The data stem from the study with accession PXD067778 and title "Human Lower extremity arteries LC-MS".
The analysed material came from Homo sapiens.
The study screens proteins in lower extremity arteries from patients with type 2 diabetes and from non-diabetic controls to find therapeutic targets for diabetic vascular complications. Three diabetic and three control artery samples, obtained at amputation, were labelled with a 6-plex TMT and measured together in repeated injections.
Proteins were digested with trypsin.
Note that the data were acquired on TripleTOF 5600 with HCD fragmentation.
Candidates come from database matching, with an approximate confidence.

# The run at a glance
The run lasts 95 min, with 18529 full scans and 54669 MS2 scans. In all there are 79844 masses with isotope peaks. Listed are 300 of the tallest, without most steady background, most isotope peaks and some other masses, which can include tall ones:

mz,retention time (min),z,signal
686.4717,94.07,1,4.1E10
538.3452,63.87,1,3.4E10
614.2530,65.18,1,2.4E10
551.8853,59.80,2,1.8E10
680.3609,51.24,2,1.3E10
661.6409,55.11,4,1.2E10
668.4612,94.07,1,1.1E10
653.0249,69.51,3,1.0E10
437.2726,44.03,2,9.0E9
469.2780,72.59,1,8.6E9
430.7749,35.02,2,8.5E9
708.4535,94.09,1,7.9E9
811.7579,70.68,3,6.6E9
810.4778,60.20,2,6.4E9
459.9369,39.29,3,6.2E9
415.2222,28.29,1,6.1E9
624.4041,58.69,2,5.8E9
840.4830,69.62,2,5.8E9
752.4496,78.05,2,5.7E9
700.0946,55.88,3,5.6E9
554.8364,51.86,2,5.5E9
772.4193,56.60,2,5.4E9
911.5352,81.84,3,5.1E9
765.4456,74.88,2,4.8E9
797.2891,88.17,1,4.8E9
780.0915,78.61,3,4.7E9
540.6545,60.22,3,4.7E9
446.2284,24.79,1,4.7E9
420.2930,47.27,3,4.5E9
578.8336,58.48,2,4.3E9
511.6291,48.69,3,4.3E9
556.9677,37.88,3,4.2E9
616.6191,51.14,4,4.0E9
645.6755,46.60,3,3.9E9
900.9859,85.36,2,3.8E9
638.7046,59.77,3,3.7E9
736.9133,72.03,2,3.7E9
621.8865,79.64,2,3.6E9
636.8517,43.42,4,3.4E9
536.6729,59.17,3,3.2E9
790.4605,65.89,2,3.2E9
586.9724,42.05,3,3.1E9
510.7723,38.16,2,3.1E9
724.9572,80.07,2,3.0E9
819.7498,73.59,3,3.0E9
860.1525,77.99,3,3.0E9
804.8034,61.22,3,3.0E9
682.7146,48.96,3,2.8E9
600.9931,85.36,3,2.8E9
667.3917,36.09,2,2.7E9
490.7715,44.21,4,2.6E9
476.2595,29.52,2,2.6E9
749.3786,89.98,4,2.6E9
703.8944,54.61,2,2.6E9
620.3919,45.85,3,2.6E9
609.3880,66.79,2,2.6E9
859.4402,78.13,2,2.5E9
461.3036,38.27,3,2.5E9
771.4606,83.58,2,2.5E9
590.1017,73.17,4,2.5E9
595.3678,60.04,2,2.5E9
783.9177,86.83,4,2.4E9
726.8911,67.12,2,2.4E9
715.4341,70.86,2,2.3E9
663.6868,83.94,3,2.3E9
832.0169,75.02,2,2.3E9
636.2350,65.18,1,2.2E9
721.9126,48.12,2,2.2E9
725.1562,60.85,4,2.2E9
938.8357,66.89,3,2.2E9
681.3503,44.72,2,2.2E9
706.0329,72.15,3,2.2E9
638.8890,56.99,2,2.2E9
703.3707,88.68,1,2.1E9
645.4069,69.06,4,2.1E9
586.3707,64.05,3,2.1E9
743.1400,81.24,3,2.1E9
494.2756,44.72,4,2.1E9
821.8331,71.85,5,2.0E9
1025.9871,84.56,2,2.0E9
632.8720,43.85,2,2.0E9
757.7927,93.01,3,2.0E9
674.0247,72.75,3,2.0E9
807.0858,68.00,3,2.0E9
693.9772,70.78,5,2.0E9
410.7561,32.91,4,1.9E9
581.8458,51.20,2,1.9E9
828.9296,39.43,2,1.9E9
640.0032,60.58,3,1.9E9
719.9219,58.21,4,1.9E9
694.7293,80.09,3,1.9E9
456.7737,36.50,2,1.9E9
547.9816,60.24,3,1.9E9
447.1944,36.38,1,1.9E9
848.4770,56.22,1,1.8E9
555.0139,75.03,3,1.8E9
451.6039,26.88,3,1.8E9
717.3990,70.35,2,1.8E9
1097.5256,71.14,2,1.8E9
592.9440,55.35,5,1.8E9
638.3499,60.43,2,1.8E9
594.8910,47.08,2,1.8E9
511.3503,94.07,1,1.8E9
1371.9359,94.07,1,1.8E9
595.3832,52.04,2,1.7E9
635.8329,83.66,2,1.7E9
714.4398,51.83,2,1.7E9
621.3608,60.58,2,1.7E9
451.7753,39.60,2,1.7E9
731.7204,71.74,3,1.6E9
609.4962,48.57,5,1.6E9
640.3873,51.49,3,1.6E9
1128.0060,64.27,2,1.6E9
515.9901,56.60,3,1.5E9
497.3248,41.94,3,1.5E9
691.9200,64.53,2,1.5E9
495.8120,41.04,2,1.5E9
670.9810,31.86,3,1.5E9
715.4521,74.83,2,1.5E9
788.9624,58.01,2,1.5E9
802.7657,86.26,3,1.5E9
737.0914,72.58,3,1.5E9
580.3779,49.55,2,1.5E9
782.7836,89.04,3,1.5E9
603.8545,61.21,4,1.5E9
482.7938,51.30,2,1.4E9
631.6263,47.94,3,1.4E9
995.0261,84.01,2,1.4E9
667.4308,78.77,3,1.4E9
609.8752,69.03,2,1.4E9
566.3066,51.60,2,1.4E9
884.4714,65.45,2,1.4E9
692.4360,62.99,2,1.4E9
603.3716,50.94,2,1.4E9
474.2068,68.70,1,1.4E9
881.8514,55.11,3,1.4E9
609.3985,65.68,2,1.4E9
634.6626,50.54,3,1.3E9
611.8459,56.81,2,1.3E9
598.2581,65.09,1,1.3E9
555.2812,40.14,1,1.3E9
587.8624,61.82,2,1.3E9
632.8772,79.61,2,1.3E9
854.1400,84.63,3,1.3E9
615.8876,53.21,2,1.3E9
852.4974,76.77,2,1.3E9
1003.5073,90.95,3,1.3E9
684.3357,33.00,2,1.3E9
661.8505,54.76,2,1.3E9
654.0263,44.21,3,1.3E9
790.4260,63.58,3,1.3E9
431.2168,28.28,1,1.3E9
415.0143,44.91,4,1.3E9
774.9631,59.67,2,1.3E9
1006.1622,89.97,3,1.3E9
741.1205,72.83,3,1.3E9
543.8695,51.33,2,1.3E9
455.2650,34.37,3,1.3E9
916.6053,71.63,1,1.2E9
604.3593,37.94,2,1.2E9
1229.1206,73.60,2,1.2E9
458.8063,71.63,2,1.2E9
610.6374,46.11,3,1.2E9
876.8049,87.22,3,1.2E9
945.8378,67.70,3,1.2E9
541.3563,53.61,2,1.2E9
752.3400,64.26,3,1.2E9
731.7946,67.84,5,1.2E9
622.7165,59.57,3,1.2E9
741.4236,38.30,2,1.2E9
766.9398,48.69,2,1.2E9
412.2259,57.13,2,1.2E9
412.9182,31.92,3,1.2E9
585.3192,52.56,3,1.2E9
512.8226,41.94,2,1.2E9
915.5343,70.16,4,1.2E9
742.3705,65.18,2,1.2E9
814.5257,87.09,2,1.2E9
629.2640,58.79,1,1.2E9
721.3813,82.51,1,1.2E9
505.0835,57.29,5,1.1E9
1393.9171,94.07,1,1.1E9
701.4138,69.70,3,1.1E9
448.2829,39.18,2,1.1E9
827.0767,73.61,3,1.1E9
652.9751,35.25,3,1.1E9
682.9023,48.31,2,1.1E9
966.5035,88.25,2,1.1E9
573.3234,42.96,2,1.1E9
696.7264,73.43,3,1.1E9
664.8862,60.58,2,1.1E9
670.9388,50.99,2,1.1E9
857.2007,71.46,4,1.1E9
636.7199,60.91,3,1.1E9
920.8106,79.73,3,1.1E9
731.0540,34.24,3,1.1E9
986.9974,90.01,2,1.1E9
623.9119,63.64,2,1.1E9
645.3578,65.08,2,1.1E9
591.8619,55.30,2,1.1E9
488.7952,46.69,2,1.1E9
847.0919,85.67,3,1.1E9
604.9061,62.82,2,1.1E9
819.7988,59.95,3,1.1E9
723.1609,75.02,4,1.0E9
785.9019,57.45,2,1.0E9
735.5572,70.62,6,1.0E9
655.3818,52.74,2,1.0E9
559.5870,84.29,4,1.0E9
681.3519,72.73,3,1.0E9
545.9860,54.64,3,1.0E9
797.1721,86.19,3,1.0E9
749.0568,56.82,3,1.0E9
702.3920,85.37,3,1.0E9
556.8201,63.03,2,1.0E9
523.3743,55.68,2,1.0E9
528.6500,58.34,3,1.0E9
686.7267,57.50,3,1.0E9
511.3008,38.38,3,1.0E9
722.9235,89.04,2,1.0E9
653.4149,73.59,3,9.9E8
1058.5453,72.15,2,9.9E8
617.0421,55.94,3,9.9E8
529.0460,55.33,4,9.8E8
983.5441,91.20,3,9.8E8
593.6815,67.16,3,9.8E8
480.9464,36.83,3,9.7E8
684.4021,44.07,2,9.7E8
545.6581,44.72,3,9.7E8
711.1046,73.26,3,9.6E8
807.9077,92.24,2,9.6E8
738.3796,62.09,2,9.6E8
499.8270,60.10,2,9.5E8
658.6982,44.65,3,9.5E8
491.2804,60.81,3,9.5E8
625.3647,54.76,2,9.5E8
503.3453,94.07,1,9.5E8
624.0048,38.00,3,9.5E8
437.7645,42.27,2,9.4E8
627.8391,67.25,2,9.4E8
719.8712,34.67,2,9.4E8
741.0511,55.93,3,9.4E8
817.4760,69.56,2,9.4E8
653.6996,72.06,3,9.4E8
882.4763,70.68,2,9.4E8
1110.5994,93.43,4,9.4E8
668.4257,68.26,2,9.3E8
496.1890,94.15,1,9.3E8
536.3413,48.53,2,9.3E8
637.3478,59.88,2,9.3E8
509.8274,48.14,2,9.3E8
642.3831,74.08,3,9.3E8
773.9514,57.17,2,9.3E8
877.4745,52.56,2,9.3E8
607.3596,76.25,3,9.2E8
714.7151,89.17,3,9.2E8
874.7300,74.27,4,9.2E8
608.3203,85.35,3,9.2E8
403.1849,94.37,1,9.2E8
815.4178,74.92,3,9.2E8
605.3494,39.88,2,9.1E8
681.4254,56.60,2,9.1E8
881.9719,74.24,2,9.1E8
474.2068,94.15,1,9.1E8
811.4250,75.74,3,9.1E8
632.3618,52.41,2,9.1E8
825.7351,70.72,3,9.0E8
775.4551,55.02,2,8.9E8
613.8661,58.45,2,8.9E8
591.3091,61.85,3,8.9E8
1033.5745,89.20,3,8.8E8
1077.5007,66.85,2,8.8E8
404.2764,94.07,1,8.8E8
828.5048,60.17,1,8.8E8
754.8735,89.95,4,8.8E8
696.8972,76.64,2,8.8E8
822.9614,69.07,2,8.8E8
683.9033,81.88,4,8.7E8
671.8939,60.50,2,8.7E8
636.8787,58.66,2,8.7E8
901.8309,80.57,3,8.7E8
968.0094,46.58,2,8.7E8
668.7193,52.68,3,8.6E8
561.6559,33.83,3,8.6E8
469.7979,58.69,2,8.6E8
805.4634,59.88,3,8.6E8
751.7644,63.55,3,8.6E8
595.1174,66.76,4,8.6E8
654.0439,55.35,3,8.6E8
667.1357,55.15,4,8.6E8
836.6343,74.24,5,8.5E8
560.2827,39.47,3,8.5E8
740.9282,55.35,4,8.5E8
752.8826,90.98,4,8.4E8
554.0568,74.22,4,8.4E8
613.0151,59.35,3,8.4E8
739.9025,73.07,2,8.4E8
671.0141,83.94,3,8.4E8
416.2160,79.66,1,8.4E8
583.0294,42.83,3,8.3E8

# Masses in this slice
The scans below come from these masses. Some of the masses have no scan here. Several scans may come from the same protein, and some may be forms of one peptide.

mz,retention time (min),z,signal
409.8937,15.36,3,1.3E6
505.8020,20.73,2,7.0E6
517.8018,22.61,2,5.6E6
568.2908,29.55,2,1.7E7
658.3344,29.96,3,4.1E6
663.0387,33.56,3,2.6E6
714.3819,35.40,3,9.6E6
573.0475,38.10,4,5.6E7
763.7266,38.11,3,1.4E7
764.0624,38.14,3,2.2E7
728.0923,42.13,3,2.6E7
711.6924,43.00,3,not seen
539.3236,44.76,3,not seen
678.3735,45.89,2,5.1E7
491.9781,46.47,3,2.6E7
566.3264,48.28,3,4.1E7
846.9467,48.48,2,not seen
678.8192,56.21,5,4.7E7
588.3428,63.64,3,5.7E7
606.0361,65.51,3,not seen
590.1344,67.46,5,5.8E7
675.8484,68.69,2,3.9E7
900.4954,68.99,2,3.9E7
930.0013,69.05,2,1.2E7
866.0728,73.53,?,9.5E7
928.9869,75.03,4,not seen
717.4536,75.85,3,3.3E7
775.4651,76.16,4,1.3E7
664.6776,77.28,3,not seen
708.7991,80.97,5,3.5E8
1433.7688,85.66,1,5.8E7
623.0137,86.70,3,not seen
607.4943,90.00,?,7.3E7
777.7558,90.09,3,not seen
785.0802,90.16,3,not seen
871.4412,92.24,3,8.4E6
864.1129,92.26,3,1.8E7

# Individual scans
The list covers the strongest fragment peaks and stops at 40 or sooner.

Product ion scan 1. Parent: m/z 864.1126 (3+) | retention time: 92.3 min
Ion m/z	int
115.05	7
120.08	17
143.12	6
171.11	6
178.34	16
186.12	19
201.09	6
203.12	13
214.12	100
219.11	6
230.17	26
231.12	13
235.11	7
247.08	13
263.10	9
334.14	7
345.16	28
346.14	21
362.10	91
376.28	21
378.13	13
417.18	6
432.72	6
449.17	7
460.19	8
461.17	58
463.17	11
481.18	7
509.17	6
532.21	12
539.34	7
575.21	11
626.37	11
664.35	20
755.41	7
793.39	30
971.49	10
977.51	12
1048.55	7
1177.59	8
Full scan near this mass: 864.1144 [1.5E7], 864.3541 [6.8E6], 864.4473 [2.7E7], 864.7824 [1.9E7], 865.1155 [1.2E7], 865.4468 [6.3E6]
Potential peptides: {"(tmt)-TAFDEAIAELDTLSEESYK(tmt)": "99%"}
Source protein: 14-3-3 protein zeta/delta (YWHAZ, P63104)
Assignments: 376.28: y(1); 539.34: y(2); 626.37: y(3); 755.41: y(4); 971.49: y(6); 664.35: b(4); 793.39: b(5); 977.51: b(7); 1048.55: b(8); 1177.59: b(9); 334.14: internal AFD; 120.08: imm. F; 230.17: tag ion

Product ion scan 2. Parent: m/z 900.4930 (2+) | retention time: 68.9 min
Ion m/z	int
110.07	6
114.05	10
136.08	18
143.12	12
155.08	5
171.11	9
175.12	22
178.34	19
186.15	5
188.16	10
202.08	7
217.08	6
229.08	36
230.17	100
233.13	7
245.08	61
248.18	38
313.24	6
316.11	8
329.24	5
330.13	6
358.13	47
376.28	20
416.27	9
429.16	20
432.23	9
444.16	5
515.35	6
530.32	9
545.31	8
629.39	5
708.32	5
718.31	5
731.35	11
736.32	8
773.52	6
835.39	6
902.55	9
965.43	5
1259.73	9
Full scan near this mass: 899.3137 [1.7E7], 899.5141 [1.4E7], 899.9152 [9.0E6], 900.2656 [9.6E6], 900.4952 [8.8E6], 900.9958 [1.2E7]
Potential peptides: {"(ac)-ADEALAGLDEGALRK(tmt)": "99%"}
Source protein: Smoothelin (SMTN, P53814)
Assignments: 376.28: y(1); 773.52: y(5); 902.55: y(6); 114.05: b(1); 229.08: b(2); 358.13: b(3); 429.16: b(4); 515.35: y(2)-NH3; 330.13: a(3); 316.11: internal DEA; 230.17: tag ion

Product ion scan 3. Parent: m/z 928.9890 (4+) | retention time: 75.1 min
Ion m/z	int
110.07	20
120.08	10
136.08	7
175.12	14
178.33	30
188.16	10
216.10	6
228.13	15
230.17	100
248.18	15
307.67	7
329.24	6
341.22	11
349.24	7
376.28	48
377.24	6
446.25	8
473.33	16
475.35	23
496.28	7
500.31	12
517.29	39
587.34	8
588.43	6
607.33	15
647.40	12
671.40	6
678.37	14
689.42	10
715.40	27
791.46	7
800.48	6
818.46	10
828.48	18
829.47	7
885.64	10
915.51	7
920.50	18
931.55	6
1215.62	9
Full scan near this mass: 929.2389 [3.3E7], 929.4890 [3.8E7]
Potential peptides: {"(tmt)-AAQSQLSQGDLVVAIDGVNTDTMTHLEAQNK(tmt)": "90%"}
Source protein: LIM domain-binding protein 3 (LDB3, O75112)
Assignments: 376.28: y(1); 689.42: y(4); 818.46: y(5); 931.55: y(6); 500.31: b(3); 587.34: b(4); 715.40: b(5); 828.48: b(6); 915.51: b(7); 1215.62: b(10); 800.48: a(6); 110.07: imm. H; 230.17: tag ion

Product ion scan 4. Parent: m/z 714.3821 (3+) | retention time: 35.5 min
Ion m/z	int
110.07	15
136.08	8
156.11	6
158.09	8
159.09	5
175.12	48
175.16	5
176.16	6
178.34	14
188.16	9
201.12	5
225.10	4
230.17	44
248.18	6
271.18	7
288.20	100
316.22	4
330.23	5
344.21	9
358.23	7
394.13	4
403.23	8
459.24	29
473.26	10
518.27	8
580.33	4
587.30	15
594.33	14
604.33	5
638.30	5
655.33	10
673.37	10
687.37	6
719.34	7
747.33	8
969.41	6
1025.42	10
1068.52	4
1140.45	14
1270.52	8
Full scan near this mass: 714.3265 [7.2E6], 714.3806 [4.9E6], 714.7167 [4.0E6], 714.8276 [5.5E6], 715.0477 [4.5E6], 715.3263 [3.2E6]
Potential peptides: {"(tmt)-QDNK(tmt)ENWLHSQQR": "99%"}
Source protein: Smoothelin (SMTN, P53814)
Assignments: 175.12: y(1); 518.27: y(4); 655.33: y(5); 1068.52: y(8); 358.23: b(1); 473.26: b(2); 587.30: b(3); 594.33: b(6)++; 687.37: b(7)++; 158.09: y(1)-NH3; 638.30: y(5)-NH3; 330.23: a(1); 110.07: imm. H; 159.09: imm. W; 230.17: tag ion
Probably co-isolated: (tmt)-NDQC(cam)YDDIR (2+, m/z 714.33): 288.20: y(2); 403.23: y(3); 459.24: b(2); 747.33: b(4); 969.41: y(7); 1025.42: b(6); 1140.45: b(7)

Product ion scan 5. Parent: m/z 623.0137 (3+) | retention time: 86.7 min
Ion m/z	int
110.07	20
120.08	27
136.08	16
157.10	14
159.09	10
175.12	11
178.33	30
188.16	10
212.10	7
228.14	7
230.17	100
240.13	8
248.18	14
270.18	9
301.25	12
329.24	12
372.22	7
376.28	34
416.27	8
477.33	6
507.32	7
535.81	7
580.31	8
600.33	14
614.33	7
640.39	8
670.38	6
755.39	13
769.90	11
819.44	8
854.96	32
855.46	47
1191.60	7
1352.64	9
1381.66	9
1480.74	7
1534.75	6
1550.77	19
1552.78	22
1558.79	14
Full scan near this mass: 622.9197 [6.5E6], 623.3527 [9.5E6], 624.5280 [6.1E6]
Potential peptides: {"(tmt)-VSFLSALEEYTK(tmt) with a sodium ion in place of a proton (+21.982 Da) (unlocalised)": "90%"}
Source protein: Apolipoprotein A-I (APOA1, P02647)
Assignments: 376.28: y(1); 477.33: y(2); 640.39: y(3); 769.90: y(11)++; 329.24: b(1); 416.27: b(2); 301.25: a(1); 120.08: imm. F; 136.08: imm. Y; 230.17: tag ion

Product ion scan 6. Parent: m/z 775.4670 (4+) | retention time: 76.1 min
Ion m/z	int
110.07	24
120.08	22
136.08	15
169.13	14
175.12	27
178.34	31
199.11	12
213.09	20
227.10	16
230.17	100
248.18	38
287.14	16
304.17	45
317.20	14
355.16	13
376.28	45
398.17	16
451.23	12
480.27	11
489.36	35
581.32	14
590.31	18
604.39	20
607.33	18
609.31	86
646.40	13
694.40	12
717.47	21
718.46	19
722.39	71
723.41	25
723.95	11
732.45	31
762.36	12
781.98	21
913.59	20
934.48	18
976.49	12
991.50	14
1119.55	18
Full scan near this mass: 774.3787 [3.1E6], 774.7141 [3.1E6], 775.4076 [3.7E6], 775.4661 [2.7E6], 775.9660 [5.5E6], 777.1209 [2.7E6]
Potential peptides: {"(tmt)-GVAGALRPLVQATVPATPEQPVLDLK(tmt)": "90%"}
Source protein: Putative cytochrome b-c1 complex subunit Rieske-like protein 1 (UQCRFS1P1, P0C7P4) (or a close relative)
Assignments: 376.28: y(1); 489.36: y(2); 604.39: y(3); 717.47: y(4); 913.59: y(6); 646.40: b(11)++; 732.45: b(13)++; 781.98: b(14)++; 355.16: internal PEQ; 230.17: tag ion

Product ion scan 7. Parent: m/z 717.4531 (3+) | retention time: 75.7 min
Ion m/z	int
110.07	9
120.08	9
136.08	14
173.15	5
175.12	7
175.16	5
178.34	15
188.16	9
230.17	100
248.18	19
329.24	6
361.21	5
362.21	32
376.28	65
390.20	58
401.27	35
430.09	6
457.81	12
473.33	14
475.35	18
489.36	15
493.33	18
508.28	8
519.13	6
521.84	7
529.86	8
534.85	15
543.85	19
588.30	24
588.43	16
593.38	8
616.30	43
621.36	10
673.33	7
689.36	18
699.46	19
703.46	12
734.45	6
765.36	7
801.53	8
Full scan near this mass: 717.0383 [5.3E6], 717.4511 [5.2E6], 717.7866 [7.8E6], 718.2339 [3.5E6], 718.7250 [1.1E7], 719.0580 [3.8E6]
Potential peptides: {"(tmt)-VK(tmt)DLATVYVDVLK(tmt)": "99%"}
Source protein: Apolipoprotein A-I (APOA1, P02647)
Assignments: 376.28: y(1); 489.36: y(2); 588.43: y(3); 703.46: y(4); 329.24: b(1); 801.53: b(3); 401.27: b(3)++; 457.81: b(4)++; 493.33: b(5)++; 543.85: b(6)++; 593.38: b(7)++; 534.85: b(6)-H2O++; 362.21: internal VYV; 136.08: imm. Y; 230.17: tag ion

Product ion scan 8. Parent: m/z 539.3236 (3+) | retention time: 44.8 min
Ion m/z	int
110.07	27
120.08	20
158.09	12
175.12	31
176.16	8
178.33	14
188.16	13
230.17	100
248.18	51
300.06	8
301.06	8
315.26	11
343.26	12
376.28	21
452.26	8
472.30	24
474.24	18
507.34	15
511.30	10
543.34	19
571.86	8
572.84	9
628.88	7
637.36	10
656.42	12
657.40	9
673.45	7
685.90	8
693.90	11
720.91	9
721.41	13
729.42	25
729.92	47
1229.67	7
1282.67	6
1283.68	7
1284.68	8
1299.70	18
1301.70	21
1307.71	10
Potential peptides: {"(tmt)-LEALK(tmt)ENGGAR": "99%"}
Source protein: Apolipoprotein A-I (APOA1, P02647)
Assignments: 175.12: y(1); 474.24: y(5); 572.84: y(9)++; 637.36: y(10)++; 343.26: b(1); 472.30: b(2); 543.34: b(3); 656.42: b(4); 507.34: b(5)++; 571.86: b(6)++; 628.88: b(7)++; 657.40: b(8)++; 685.90: b(9)++; 158.09: y(1)-NH3; 315.26: a(1); 230.17: tag ion

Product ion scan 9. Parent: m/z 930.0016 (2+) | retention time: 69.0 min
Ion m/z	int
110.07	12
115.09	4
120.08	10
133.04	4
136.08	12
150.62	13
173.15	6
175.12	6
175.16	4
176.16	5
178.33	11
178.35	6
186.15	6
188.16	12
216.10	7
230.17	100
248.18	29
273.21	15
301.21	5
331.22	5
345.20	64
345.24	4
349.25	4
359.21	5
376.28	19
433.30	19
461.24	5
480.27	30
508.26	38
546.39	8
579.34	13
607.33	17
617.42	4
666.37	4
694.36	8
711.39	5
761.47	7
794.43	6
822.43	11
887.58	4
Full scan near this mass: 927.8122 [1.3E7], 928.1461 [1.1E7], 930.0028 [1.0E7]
Potential peptides: {"(tmt)-DYVSQFEGSALGK(tmt)": "99%"}
Source protein: Apolipoprotein A-I (APOA1, P02647)
Assignments: 376.28: y(1); 433.30: y(2); 546.39: y(3); 617.42: y(4); 761.47: y(6); 345.20: b(1); 508.26: b(2); 607.33: b(3); 694.36: b(4); 822.43: b(5); 480.27: a(2); 579.34: a(3); 666.37: a(4); 794.43: a(5); 216.10: internal SQ; 120.08: imm. F; 136.08: imm. Y; 230.17: tag ion

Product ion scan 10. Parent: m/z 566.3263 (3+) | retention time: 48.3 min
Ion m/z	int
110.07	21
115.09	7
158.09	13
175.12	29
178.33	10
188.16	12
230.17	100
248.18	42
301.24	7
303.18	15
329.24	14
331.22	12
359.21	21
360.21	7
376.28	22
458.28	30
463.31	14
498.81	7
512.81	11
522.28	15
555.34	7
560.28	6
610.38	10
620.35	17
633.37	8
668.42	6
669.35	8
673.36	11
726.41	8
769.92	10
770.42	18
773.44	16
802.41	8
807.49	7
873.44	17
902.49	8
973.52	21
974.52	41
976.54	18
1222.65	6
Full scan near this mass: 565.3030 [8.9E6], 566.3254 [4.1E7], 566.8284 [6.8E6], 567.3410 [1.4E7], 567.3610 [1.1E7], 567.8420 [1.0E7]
Potential peptides: {"(tmt)-VEPLRAELQEGAR": "99%"}
Source protein: Apolipoprotein A-I (APOA1, P02647)
Assignments: 175.12: y(1); 303.18: y(3); 560.28: y(5); 673.36: y(6); 802.41: y(7); 873.44: y(8); 620.35: y(11)++; 329.24: b(1); 458.28: b(2); 555.34: b(3); 668.42: b(4); 512.81: b(7)++; 633.37: b(9)++; 726.41: b(11)++; 158.09: y(1)-NH3; 1222.65: y(11)-NH3; 807.49: b(5)-NH3; 301.24: a(1); 230.17: tag ion

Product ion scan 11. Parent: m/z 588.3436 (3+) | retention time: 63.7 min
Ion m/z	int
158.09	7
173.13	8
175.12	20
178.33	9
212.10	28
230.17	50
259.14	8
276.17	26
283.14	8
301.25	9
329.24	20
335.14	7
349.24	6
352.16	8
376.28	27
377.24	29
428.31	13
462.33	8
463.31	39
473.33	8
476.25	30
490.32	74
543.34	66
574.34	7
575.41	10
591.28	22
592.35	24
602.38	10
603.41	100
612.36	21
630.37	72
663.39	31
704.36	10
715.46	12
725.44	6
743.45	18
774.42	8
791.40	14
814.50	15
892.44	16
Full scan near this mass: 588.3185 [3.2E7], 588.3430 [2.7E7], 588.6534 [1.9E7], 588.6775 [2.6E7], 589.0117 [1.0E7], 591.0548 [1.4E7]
Potential peptides: {"(tmt)-FLIPNASQAESK(tmt)": "99%"}
Source protein: 14-3-3 protein zeta/delta (YWHAZ, P63104)
Assignments: 376.28: y(1); 463.31: y(2); 592.35: y(3); 663.39: y(4); 377.24: b(1); 490.32: b(2); 603.41: b(3); 814.50: b(5); 574.34: y(3)-H2O; 774.42: y(5)-NH3; 349.24: a(1); 462.33: a(2); 575.41: a(3); 212.10: internal PN; 283.14: internal PNA; 230.17: tag ion
Probably co-isolated: (tmt)-VVDSLQTSLDAETR (3+, m/z 588.32): 175.12: y(1); 276.17: y(2); 428.31: b(2); 476.25: y(4); 543.34: b(3); 591.28: y(5); 630.37: b(4); 704.36: y(6); 743.45: b(5); 892.44: y(8)

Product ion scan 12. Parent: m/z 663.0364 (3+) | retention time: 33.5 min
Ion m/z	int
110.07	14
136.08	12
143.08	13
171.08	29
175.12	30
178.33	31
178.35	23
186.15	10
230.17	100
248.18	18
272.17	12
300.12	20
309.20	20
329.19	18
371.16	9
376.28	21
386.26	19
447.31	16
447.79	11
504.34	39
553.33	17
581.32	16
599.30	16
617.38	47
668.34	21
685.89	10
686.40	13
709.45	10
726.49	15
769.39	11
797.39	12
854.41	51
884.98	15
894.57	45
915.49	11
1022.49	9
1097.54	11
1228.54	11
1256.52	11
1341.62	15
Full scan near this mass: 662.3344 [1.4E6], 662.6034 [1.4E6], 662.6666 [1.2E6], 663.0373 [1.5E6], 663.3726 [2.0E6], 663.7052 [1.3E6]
Potential peptides: {"(tmt)-TSYSEGPAAPAPK(tmt)PR": "90%"}
Source protein: LIM domain-binding protein 3 (LDB3, O75112)
Assignments: 175.12: y(1); 272.17: y(2); 726.49: y(4); 894.57: y(6); 447.79: y(6)++; 581.32: b(3); 668.34: b(4); 797.39: b(5); 854.41: b(6); 1022.49: b(8); 709.45: y(4)-NH3; 553.33: a(3); 769.39: a(5); 371.16: internal SEGP; 136.08: imm. Y; 230.17: tag ion

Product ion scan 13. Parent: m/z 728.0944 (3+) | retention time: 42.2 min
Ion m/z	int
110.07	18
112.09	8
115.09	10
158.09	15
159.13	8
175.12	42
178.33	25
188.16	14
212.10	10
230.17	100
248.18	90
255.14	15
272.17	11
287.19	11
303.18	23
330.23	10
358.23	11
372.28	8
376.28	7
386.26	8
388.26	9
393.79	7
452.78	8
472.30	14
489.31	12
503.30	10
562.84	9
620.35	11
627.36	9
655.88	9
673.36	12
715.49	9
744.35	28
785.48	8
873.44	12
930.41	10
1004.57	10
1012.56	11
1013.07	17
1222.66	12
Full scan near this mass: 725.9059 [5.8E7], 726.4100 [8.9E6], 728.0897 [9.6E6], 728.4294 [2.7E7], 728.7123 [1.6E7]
Against scan 10, this peptide measures about 485.30 Da heavier. Shared peaks include scan 10's y(1), y(3), y(6), y(8) and y(11)++.
Potential peptides: {"(tmt)-QK(tmt)VEPLRAELQEGAR": "99%"}
Source protein: Apolipoprotein A-I (APOA1, P02647)
Assignments: 175.12: y(1); 303.18: y(3); 673.36: y(6); 873.44: y(8); 620.35: y(11)++; 715.49: b(2); 472.30: b(4)++; 158.09: y(1)-NH3; 1222.66: y(11)-NH3; 330.23: a(1); 112.09: imm. R-NH3; 230.17: tag ion

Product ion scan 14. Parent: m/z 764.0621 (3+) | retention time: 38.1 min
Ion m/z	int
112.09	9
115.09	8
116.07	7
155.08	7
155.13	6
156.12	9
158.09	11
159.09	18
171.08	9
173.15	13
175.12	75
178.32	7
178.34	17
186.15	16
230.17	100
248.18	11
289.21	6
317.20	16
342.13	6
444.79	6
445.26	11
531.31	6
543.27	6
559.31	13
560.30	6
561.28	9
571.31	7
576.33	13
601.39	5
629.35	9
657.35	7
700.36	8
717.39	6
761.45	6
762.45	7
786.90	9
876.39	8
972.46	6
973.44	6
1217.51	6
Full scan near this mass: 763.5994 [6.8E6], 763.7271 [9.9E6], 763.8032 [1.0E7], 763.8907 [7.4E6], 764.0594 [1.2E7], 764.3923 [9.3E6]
Potential peptides: {"(tmt)-SQNK(tmt)PEDEADEWARR as its M+1 isotope": "90%"}
Source protein: LIM domain-binding protein 3 (LDB3, O75112)
Assignments: 175.12: y(1); 717.39: y(5); 317.20: b(1); 445.26: b(2); 559.31: b(3); 629.35: b(7)++; 786.90: b(10)++; 158.09: y(1)-NH3; 571.31: y(4)-NH3; 700.36: y(5)-NH3; 289.21: a(1); 531.31: a(3); 342.13: internal PED; 543.27: internal EWAR; 112.09: imm. R-NH3; 159.09: imm. W; 230.17: tag ion

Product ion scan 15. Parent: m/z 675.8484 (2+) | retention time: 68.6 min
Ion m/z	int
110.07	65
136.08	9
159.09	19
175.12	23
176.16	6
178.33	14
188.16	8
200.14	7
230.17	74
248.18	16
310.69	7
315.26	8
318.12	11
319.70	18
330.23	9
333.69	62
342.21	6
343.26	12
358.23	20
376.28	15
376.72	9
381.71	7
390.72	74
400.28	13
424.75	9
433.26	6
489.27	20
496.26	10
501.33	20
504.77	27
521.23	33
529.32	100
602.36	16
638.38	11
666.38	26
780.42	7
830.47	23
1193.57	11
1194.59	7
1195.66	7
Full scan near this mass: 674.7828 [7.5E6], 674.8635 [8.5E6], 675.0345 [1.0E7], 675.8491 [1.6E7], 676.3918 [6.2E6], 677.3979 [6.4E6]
Potential peptides: {"(tmt)-QMLLDWC(cam)R": "99%"}
Source protein: Smoothelin (SMTN, P53814)
Assignments: 175.12: y(1); 521.23: y(3); 358.23: b(1); 489.27: b(2); 602.36: b(3); 830.47: b(5); 318.12: y(2)-NH3; 330.23: a(1); 342.21: internal LLD; 159.09: imm. W; 230.17: tag ion

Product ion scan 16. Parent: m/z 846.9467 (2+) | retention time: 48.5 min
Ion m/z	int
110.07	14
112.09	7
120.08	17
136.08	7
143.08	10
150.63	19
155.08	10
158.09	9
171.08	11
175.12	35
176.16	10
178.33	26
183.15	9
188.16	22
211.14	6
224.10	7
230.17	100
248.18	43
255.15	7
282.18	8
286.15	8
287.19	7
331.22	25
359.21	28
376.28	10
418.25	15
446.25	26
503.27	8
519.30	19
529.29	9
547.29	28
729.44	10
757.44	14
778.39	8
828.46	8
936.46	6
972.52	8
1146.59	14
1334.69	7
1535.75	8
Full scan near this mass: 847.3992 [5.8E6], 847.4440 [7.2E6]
Potential peptides: {"(tmt)-ESTPLASGPSSFQR": "99%"}
Source protein: Smoothelin (SMTN, P53814)
Assignments: 175.12: y(1); 778.39: y(7); 936.46: y(9); 1146.59: y(11); 1334.69: y(13); 359.21: b(1); 446.25: b(2); 547.29: b(3); 757.44: b(5); 828.46: b(6); 972.52: b(8); 158.09: y(1)-NH3; 286.15: y(2)-NH3; 529.29: b(3)-H2O; 331.22: a(1); 418.25: a(2); 519.30: a(3); 155.08: internal GP; 183.15: internal PL-CO; 211.14: internal PL; 282.18: internal PLA; 112.09: imm. R-NH3; 120.08: imm. F; 230.17: tag ion

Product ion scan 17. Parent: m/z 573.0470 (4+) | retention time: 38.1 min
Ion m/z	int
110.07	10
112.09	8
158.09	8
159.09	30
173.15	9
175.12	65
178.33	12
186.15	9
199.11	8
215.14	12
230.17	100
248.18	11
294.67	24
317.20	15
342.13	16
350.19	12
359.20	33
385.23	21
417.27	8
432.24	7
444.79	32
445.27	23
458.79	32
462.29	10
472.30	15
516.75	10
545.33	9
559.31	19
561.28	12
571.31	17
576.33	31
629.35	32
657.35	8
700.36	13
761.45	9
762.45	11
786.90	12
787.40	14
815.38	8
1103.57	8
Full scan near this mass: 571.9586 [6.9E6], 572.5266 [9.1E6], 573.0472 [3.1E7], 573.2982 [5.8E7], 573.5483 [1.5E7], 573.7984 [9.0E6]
Potential peptides: {"(tmt)-SQNK(tmt)PEDEADEWARR": "99%"}
Source protein: LIM domain-binding protein 3 (LDB3, O75112)
Assignments: 175.12: y(1); 294.67: y(4)++; 359.20: y(5)++; 516.75: y(8)++; 317.20: b(1); 445.27: b(2); 559.31: b(3); 458.79: b(4)++; 629.35: b(7)++; 786.90: b(10)++; 158.09: y(1)-NH3; 385.23: y(3)-NH3; 571.31: y(4)-NH3; 700.36: y(5)-NH3; 350.19: y(5)-H2O++; 815.38: y(6)-NH3; 417.27: a(2); 342.13: internal PED; 112.09: imm. R-NH3; 159.09: imm. W; 230.17: tag ion; 787.40: b(10)++ isotope

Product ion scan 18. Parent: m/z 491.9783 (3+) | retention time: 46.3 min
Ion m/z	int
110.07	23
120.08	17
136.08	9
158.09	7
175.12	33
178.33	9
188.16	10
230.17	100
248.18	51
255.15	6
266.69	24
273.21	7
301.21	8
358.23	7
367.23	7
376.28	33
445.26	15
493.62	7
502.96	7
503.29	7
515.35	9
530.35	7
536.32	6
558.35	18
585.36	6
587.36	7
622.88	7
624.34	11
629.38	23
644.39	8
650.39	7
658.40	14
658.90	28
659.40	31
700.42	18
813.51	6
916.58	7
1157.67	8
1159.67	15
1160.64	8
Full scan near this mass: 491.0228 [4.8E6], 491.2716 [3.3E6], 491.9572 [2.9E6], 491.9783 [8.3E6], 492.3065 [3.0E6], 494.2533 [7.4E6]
Potential peptides: {"(tmt)-AGSLAALEK(tmt)R": "99%"}
Source protein: Smoothelin (SMTN, P53814)
Assignments: 175.12: y(1); 266.69: y(2)++; 916.58: y(6); 587.36: y(9)++; 301.21: b(1); 358.23: b(2); 445.26: b(3); 558.35: b(4); 629.38: b(5); 700.42: b(6); 813.51: b(7); 158.09: y(1)-NH3; 515.35: y(2)-NH3; 644.39: y(3)-NH3; 273.21: a(1); 530.35: a(4); 230.17: tag ion

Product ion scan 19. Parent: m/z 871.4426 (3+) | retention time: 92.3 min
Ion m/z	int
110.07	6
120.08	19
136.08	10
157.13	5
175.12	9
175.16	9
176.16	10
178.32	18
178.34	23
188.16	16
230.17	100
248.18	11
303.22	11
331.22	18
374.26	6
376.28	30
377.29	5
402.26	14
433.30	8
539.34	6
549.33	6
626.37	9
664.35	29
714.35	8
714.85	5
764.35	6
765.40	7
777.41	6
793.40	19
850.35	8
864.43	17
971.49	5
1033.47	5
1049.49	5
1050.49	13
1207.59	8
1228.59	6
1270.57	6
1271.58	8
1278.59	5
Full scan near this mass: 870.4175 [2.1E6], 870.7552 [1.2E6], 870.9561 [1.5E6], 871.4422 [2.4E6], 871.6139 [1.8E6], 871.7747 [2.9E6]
Against scan 1, this peptide measures about 21.99 Da heavier. Recurring here: that scan's b(4), b(5), y(1), y(2), y(3) and y(6).
Potential peptides: {"(tmt)-TAFDEAIAELDTLSEESYK(tmt) + a sodium ion in place of a proton (+21.982 Da) (site open)": "90%"}
Source protein: 14-3-3 protein zeta/delta (YWHAZ, P63104)
Assignments: 376.28: y(1); 539.34: y(2); 626.37: y(3); 971.49: y(6); 331.22: b(1); 402.26: b(2); 549.33: b(3); 664.35: b(4); 793.40: b(5); 864.43: b(6); 303.22: a(1); 374.26: a(2); 765.40: a(5); 120.08: imm. F; 136.08: imm. Y; 230.17: tag ion

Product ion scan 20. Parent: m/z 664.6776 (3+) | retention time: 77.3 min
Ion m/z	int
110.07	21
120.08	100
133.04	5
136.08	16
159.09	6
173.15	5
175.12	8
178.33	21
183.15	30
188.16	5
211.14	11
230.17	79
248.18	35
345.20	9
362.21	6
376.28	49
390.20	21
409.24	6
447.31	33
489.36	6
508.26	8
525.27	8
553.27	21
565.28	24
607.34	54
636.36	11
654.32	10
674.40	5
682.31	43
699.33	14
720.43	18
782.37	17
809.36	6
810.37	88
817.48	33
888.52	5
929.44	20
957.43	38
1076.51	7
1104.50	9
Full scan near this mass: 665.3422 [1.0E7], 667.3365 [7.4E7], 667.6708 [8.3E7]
Potential peptides: {"(tmt)-C(cam)YEQFFAPLC(cam)AK(tmt)": "99%"}
Source protein: LIM domain-binding protein 3 (LDB3, O75112)
Assignments: 376.28: y(1); 447.31: y(2); 607.34: y(3); 720.43: y(4); 817.48: y(5); 409.24: y(5)++; 888.52: y(6); 390.20: b(1); 553.27: b(2); 682.31: b(3); 810.37: b(4); 957.43: b(5); 1104.50: b(6); 362.21: a(1); 525.27: a(2); 654.32: a(3); 782.37: a(4); 929.44: a(5); 1076.51: a(6); 183.15: internal PL-CO; 211.14: internal PL; 120.08: imm. F; 133.04: imm. C(cam); 136.08: imm. Y; 230.17: tag ion

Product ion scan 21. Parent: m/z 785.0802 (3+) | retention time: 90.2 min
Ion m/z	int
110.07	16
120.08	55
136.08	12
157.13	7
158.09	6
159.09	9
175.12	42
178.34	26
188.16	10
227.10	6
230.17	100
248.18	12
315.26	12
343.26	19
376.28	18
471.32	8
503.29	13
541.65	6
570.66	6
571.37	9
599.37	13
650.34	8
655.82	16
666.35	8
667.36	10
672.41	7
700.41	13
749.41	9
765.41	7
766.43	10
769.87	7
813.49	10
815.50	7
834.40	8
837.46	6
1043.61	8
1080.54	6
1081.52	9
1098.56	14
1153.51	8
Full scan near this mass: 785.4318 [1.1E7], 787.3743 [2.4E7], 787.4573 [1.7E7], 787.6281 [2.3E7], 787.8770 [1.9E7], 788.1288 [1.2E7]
Potential peptides: {"(tmt)-LAGQLESMNDVEELTALLR + a sodium ion in place of a proton (+21.982 Da) (site open)": "40%", "something unlisted": "60%"}
Source protein: Smoothelin (SMTN, P53814), if the peptide is right
Assignments: 175.12: y(1); 815.50: y(7); 1043.61: y(9); 343.26: b(1); 471.32: b(3); 599.37: b(4); 158.09: y(1)-NH3; 315.26: a(1); 230.17: tag ion

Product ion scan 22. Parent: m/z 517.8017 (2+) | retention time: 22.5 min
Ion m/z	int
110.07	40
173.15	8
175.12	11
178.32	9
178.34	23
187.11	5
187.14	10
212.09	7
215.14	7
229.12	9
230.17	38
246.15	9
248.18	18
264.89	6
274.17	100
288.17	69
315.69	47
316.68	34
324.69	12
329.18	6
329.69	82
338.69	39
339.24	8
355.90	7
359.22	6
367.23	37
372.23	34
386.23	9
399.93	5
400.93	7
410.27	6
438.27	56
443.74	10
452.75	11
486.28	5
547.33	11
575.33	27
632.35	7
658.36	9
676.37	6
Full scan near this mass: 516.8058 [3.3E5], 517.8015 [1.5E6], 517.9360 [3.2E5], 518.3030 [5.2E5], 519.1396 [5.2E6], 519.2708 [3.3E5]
Potential peptides: {"(tmt)-HAHTINL": "90%"}
Source protein: LIM domain-binding protein 3 (LDB3, O75112)
Assignments: 246.15: y(2); 367.23: b(1); 438.27: b(2); 575.33: b(3); 676.37: b(4); 338.69: b(4)++; 229.12: y(2)-NH3; 658.36: b(4)-H2O; 329.69: b(4)-H2O++; 386.23: b(5)-H2O++; 443.74: b(6)-NH3++; 339.24: a(1); 410.27: a(2); 547.33: a(3); 187.14: internal TI-CO; 215.14: internal TI; 329.18: internal TIN; 110.07: imm. H; 230.17: tag ion

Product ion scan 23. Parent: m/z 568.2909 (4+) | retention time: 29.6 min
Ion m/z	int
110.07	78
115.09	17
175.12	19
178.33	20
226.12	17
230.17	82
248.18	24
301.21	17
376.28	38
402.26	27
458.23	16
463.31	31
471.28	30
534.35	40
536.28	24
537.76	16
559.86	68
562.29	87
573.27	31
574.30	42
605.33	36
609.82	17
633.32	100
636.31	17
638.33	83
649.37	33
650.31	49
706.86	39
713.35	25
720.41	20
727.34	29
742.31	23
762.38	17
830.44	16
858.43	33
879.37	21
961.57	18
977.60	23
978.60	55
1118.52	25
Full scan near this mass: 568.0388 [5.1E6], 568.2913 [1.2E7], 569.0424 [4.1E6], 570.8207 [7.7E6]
Potential peptides: unidentified

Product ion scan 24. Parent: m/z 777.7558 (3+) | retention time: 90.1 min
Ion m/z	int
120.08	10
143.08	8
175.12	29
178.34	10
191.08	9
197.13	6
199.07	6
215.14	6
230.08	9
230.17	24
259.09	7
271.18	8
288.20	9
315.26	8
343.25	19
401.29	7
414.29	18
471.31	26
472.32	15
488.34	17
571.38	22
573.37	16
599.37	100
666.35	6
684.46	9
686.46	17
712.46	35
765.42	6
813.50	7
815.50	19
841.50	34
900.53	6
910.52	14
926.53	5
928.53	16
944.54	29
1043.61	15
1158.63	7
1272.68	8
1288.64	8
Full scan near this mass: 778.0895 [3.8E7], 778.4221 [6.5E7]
Potential peptides: {"(tmt)-LAGQLESMNDVEELTALLR": "99%"}
Source protein: Smoothelin (SMTN, P53814)
Assignments: 175.12: y(1); 288.20: y(2); 401.29: y(3); 472.32: y(4); 573.37: y(5); 686.46: y(6); 815.50: y(7); 944.54: y(8); 1043.61: y(9); 1158.63: y(10); 1272.68: y(11); 343.25: b(1); 414.29: b(2); 471.31: b(3); 599.37: b(4); 712.46: b(5); 841.50: b(6); 928.53: b(7); 1288.64: b(10); 271.18: y(2)-NH3; 926.53: y(8)-H2O; 910.52: b(7)-H2O; 315.26: a(1); 571.38: a(4); 684.46: a(5); 813.50: a(6); 900.53: a(7); 197.13: internal LT-H2O; 215.14: internal LT; 230.08: internal ND; 259.09: internal EE; 230.17: tag ion

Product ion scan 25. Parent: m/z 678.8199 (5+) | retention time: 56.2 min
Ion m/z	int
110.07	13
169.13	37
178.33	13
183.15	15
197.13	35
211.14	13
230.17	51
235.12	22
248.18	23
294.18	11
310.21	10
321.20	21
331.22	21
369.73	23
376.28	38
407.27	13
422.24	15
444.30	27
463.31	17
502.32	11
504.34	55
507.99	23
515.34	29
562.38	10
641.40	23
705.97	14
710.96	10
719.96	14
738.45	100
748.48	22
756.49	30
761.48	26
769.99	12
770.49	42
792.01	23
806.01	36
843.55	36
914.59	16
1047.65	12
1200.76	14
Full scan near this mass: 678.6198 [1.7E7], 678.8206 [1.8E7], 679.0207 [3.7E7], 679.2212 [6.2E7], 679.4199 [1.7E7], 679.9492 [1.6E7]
Potential peptides: {"(tmt)-SK(tmt)RPIPISTTAPPVQTPLPVIPHQK(tmt)": "90%"}
Source protein: LIM domain-binding protein 3 (LDB3, O75112)
Assignments: 376.28: y(1); 504.34: y(2); 641.40: y(3); 321.20: y(3)++; 738.45: y(4); 369.73: y(4)++; 1047.65: y(7); 719.96: b(9)++; 770.49: b(10)++; 806.01: b(11)++; 710.96: b(9)-H2O++; 761.48: b(10)-H2O++; 169.13: internal PV-CO; 183.15: internal PI-CO; 197.13: internal PV; 211.14: internal PI; 235.12: internal PH; 294.18: internal PPV; 310.21: internal LPV; 407.27: internal PLPV; 422.24: internal PPVQ; 110.07: imm. H; 230.17: tag ion
Probably co-isolated: (tmt)-TIAPALVSK(tmt) (2+, m/z 679.45): 444.30: b(2); 463.31: y(2); 515.34: b(3); 562.38: y(3); 843.55: y(6); 914.59: y(7)

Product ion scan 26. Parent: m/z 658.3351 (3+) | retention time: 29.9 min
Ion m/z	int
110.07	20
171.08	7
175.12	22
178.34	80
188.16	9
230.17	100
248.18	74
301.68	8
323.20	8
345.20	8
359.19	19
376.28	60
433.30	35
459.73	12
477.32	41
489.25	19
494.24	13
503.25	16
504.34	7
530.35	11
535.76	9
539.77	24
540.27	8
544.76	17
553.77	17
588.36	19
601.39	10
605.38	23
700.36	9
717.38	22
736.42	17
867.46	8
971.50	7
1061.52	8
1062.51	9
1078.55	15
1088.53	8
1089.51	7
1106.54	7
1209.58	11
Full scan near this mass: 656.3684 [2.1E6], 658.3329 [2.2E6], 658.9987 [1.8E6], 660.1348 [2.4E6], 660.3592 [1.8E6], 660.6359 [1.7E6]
Potential peptides: {"(tmt)-RSEN(deam)GSGSTMMQTK(tmt)": "99%"}
Source protein: Smoothelin (SMTN, P53814)
Assignments: 376.28: y(1); 477.32: y(2); 605.38: y(3); 736.42: y(4); 867.46: y(5); 301.68: b(3)++; 717.38: b(4); 359.19: b(4)++; 459.73: b(7)++; 503.25: b(8)++; 1106.54: b(9); 553.77: b(9)++; 588.36: y(3)-NH3; 494.24: b(8)-H2O++; 1088.53: b(9)-H2O; 1089.51: b(9)-NH3; 544.76: b(9)-H2O++; 230.17: tag ion

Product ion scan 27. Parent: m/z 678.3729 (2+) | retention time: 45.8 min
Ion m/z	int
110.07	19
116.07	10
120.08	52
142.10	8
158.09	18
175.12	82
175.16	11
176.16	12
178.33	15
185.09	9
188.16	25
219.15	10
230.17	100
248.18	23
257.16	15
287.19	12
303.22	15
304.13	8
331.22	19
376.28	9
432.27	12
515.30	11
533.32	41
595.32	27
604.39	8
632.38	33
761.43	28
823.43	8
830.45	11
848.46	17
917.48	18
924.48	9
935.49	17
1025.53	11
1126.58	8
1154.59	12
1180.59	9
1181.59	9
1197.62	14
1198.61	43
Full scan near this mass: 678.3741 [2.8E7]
Potential peptides: {"(tmt)-TTTVESSFVR": "99%"}
Source protein: Smoothelin (SMTN, P53814)
Assignments: 175.12: y(1); 595.32: y(5); 823.43: y(7); 924.48: y(8); 1025.53: y(9); 331.22: b(1); 432.27: b(2); 533.32: b(3); 632.38: b(4); 761.43: b(5); 848.46: b(6); 935.49: b(7); 158.09: y(1)-NH3; 257.16: y(2)-NH3; 515.30: b(3)-H2O; 830.45: b(6)-H2O; 917.48: b(7)-H2O; 303.22: a(1); 604.39: a(4); 120.08: imm. F; 230.17: tag ion

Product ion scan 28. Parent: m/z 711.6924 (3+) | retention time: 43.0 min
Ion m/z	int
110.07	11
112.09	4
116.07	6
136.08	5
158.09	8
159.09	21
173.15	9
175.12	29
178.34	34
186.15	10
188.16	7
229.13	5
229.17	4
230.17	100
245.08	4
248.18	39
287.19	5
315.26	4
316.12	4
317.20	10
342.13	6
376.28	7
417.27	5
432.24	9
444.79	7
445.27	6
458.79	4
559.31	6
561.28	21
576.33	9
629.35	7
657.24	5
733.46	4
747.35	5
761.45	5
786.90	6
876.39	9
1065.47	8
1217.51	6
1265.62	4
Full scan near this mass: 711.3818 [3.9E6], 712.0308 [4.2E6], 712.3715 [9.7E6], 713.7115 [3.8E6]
Relative to scan 17, this peptide measures about 156.10 Da lighter. Recurring here: that scan's b(1), b(2), b(3), b(4)++, b(7)++, b(10)++ and y(1).
Potential peptides: {"(tmt)-SQNK(tmt)PEDEADEWAR": "99%"}
Source protein: LIM domain-binding protein 3 (LDB3, O75112)
Assignments: 175.12: y(1); 432.24: y(3); 561.28: y(4); 747.35: y(6); 876.39: y(7); 1217.51: y(10); 317.20: b(1); 445.27: b(2); 559.31: b(3); 458.79: b(4)++; 629.35: b(7)++; 786.90: b(10)++; 158.09: y(1)-NH3; 229.13: y(2)-NH3; 417.27: a(2); 316.12: internal DEA; 342.13: internal PED; 657.24: internal PEDEAD; 112.09: imm. R-NH3; 159.09: imm. W; 230.17: tag ion

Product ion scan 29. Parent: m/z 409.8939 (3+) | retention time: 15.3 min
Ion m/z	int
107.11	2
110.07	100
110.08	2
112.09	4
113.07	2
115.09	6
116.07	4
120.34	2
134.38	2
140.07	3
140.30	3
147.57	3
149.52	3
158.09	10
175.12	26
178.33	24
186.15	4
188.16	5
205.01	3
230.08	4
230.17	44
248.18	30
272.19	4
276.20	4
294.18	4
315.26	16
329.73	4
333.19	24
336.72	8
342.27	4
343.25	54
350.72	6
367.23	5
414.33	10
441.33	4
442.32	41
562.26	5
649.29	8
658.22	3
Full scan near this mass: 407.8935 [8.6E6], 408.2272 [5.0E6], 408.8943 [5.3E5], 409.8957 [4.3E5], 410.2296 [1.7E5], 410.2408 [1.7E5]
Potential peptides: {"(tmt)-LVHSNDGTR": "99%"}
Source protein: Smoothelin (SMTN, P53814)
Assignments: 175.12: y(1); 333.19: y(3); 562.26: y(5); 649.29: y(6); 343.25: b(1); 442.32: b(2); 158.09: y(1)-NH3; 315.26: a(1); 414.33: a(2); 230.08: internal ND; 110.07: imm. H; 112.09: imm. R-NH3; 230.17: tag ion

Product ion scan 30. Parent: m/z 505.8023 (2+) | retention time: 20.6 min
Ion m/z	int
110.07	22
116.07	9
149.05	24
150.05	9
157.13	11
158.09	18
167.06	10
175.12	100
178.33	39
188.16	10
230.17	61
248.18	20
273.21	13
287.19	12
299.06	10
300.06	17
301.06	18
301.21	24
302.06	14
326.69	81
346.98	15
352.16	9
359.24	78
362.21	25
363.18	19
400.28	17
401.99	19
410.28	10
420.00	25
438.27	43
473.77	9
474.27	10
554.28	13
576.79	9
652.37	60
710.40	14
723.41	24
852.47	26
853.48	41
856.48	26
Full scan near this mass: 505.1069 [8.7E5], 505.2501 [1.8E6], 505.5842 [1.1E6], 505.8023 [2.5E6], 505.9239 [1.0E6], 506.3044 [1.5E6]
Potential peptides: {"(tmt)-AHVDALR": "99%"}
Source protein: Apolipoprotein A-I (APOA1, P02647)
Assignments: 175.12: y(1); 359.24: y(3); 474.27: y(4); 710.40: y(6); 301.21: b(1); 438.27: b(2); 652.37: b(4); 326.69: b(4)++; 723.41: b(5); 362.21: b(5)++; 158.09: y(1)-NH3; 273.21: a(1); 410.28: a(2); 352.16: internal HVD; 110.07: imm. H; 230.17: tag ion

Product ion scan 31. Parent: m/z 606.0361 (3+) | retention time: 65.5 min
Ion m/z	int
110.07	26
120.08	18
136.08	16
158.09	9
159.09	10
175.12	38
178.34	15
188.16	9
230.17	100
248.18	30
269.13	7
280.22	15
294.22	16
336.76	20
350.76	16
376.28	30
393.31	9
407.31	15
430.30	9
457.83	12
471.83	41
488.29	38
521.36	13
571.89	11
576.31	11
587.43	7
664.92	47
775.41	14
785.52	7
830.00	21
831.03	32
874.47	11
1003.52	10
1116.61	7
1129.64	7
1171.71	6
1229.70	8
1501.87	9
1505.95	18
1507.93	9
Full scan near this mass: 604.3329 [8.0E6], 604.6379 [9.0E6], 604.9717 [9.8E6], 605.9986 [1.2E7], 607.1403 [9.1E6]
Potential peptides: {"(tmt)-K(tmt)LLEVTADLAER": "99%"}
Source protein: Smoothelin (SMTN, P53814)
Assignments: 175.12: y(1); 488.29: y(4); 775.41: y(7); 874.47: y(8); 1003.52: y(9); 1116.61: y(10); 587.43: b(1); 294.22: b(1)++; 350.76: b(2)++; 407.31: b(3)++; 471.83: b(4)++; 521.36: b(5)++; 571.89: b(6)++; 664.92: b(8)++; 158.09: y(1)-NH3; 230.17: tag ion

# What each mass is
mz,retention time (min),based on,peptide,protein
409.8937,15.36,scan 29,(tmt)-LVHSNDGTR,SMTN
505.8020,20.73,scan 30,(tmt)-AHVDALR,APOA1
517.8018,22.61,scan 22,(tmt)-HAHTINL,LDB3
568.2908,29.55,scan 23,no label,-
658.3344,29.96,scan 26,(tmt)-RSEN(deam)GSGSTMMQTK(tmt),SMTN
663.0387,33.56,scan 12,(tmt)-TSYSEGPAAPAPK(tmt)PR,LDB3
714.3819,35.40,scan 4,(tmt)-QDNK(tmt)ENWLHSQQR,SMTN
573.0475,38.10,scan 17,(tmt)-SQNK(tmt)PEDEADEWARR,LDB3
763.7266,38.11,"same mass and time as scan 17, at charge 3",(tmt)-SQNK(tmt)PEDEADEWARR,LDB3
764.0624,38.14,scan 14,(tmt)-SQNK(tmt)PEDEADEWARR as its M+1 isotope,LDB3
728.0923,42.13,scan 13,(tmt)-QK(tmt)VEPLRAELQEGAR,APOA1
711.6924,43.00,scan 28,(tmt)-SQNK(tmt)PEDEADEWAR,LDB3
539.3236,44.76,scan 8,(tmt)-LEALK(tmt)ENGGAR,APOA1
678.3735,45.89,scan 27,(tmt)-TTTVESSFVR,SMTN
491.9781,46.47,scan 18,(tmt)-AGSLAALEK(tmt)R,SMTN
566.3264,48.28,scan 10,(tmt)-VEPLRAELQEGAR,APOA1
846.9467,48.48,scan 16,(tmt)-ESTPLASGPSSFQR,SMTN
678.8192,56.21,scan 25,(tmt)-SK(tmt)RPIPISTTAPPVQTPLPVIPHQK(tmt),LDB3
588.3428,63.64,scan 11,(tmt)-FLIPNASQAESK(tmt),YWHAZ
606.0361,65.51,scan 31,(tmt)-K(tmt)LLEVTADLAER,SMTN
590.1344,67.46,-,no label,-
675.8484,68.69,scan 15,(tmt)-QMLLDWC(cam)R,SMTN
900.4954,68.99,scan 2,(ac)-ADEALAGLDEGALRK(tmt),SMTN
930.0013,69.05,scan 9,(tmt)-DYVSQFEGSALGK(tmt),APOA1
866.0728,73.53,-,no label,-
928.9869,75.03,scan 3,(tmt)-AAQSQLSQGDLVVAIDGVNTDTMTHLEAQNK(tmt),LDB3
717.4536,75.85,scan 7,(tmt)-VK(tmt)DLATVYVDVLK(tmt),APOA1
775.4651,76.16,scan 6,(tmt)-GVAGALRPLVQATVPATPEQPVLDLK(tmt),UQCRFS1P1 (or a close relative)
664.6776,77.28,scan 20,(tmt)-C(cam)YEQFFAPLC(cam)AK(tmt),LDB3
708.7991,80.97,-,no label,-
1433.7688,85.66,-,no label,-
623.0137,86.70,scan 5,(tmt)-VSFLSALEEYTK(tmt) with a sodium ion in place of a proton (+21.982 Da); the site is not settled,APOA1
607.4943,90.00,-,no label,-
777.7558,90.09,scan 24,(tmt)-LAGQLESMNDVEELTALLR,SMTN
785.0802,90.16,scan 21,"(tmt)-LAGQLESMNDVEELTALLR and a sodium ion in place of a proton (+21.982 Da), position not fixed by the fragments (only a guess)","SMTN, if the peptide is right"
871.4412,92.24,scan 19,"(tmt)-TAFDEAIAELDTLSEESYK(tmt) and a sodium ion in place of a proton (+21.982 Da), position not fixed by the fragments",YWHAZ
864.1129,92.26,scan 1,(tmt)-TAFDEAIAELDTLSEESYK(tmt),YWHAZ

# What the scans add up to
- Scans 1, 11 and 19: 2 peptides of 14-3-3 protein zeta/delta (YWHAZ, P63104). These scans cover residues 104-115 and 194-212 of its 245 residues.
- Scans 2, 4, 15, 16, 18, 24, 26, 27, 29 and 31: 10 peptides of Smoothelin (SMTN, P53814). These scans cover residues 2-27, 59-71, 82-100, 313-326, 672-680, 684-707, 732-741 and 803-810 of its 917 residues. Scan 21 may belong here too.
- Scans 3, 12, 14, 17, 20, 22, 25 and 28: 7 peptides of LIM domain-binding protein 3 (LDB3, O75112). These scans cover residues 38-68, 83-107, 252-266, 382-396, 601-612 and 721-727 of its 727 residues.
- Scans 5, 7, 8, 9, 10, 13 and 30: 7 peptides of Apolipoprotein A-I (APOA1, P02647). These scans cover residues 35-47, 52-64, 141-155, 178-184, 202-212 and 251-262 of its 267 residues.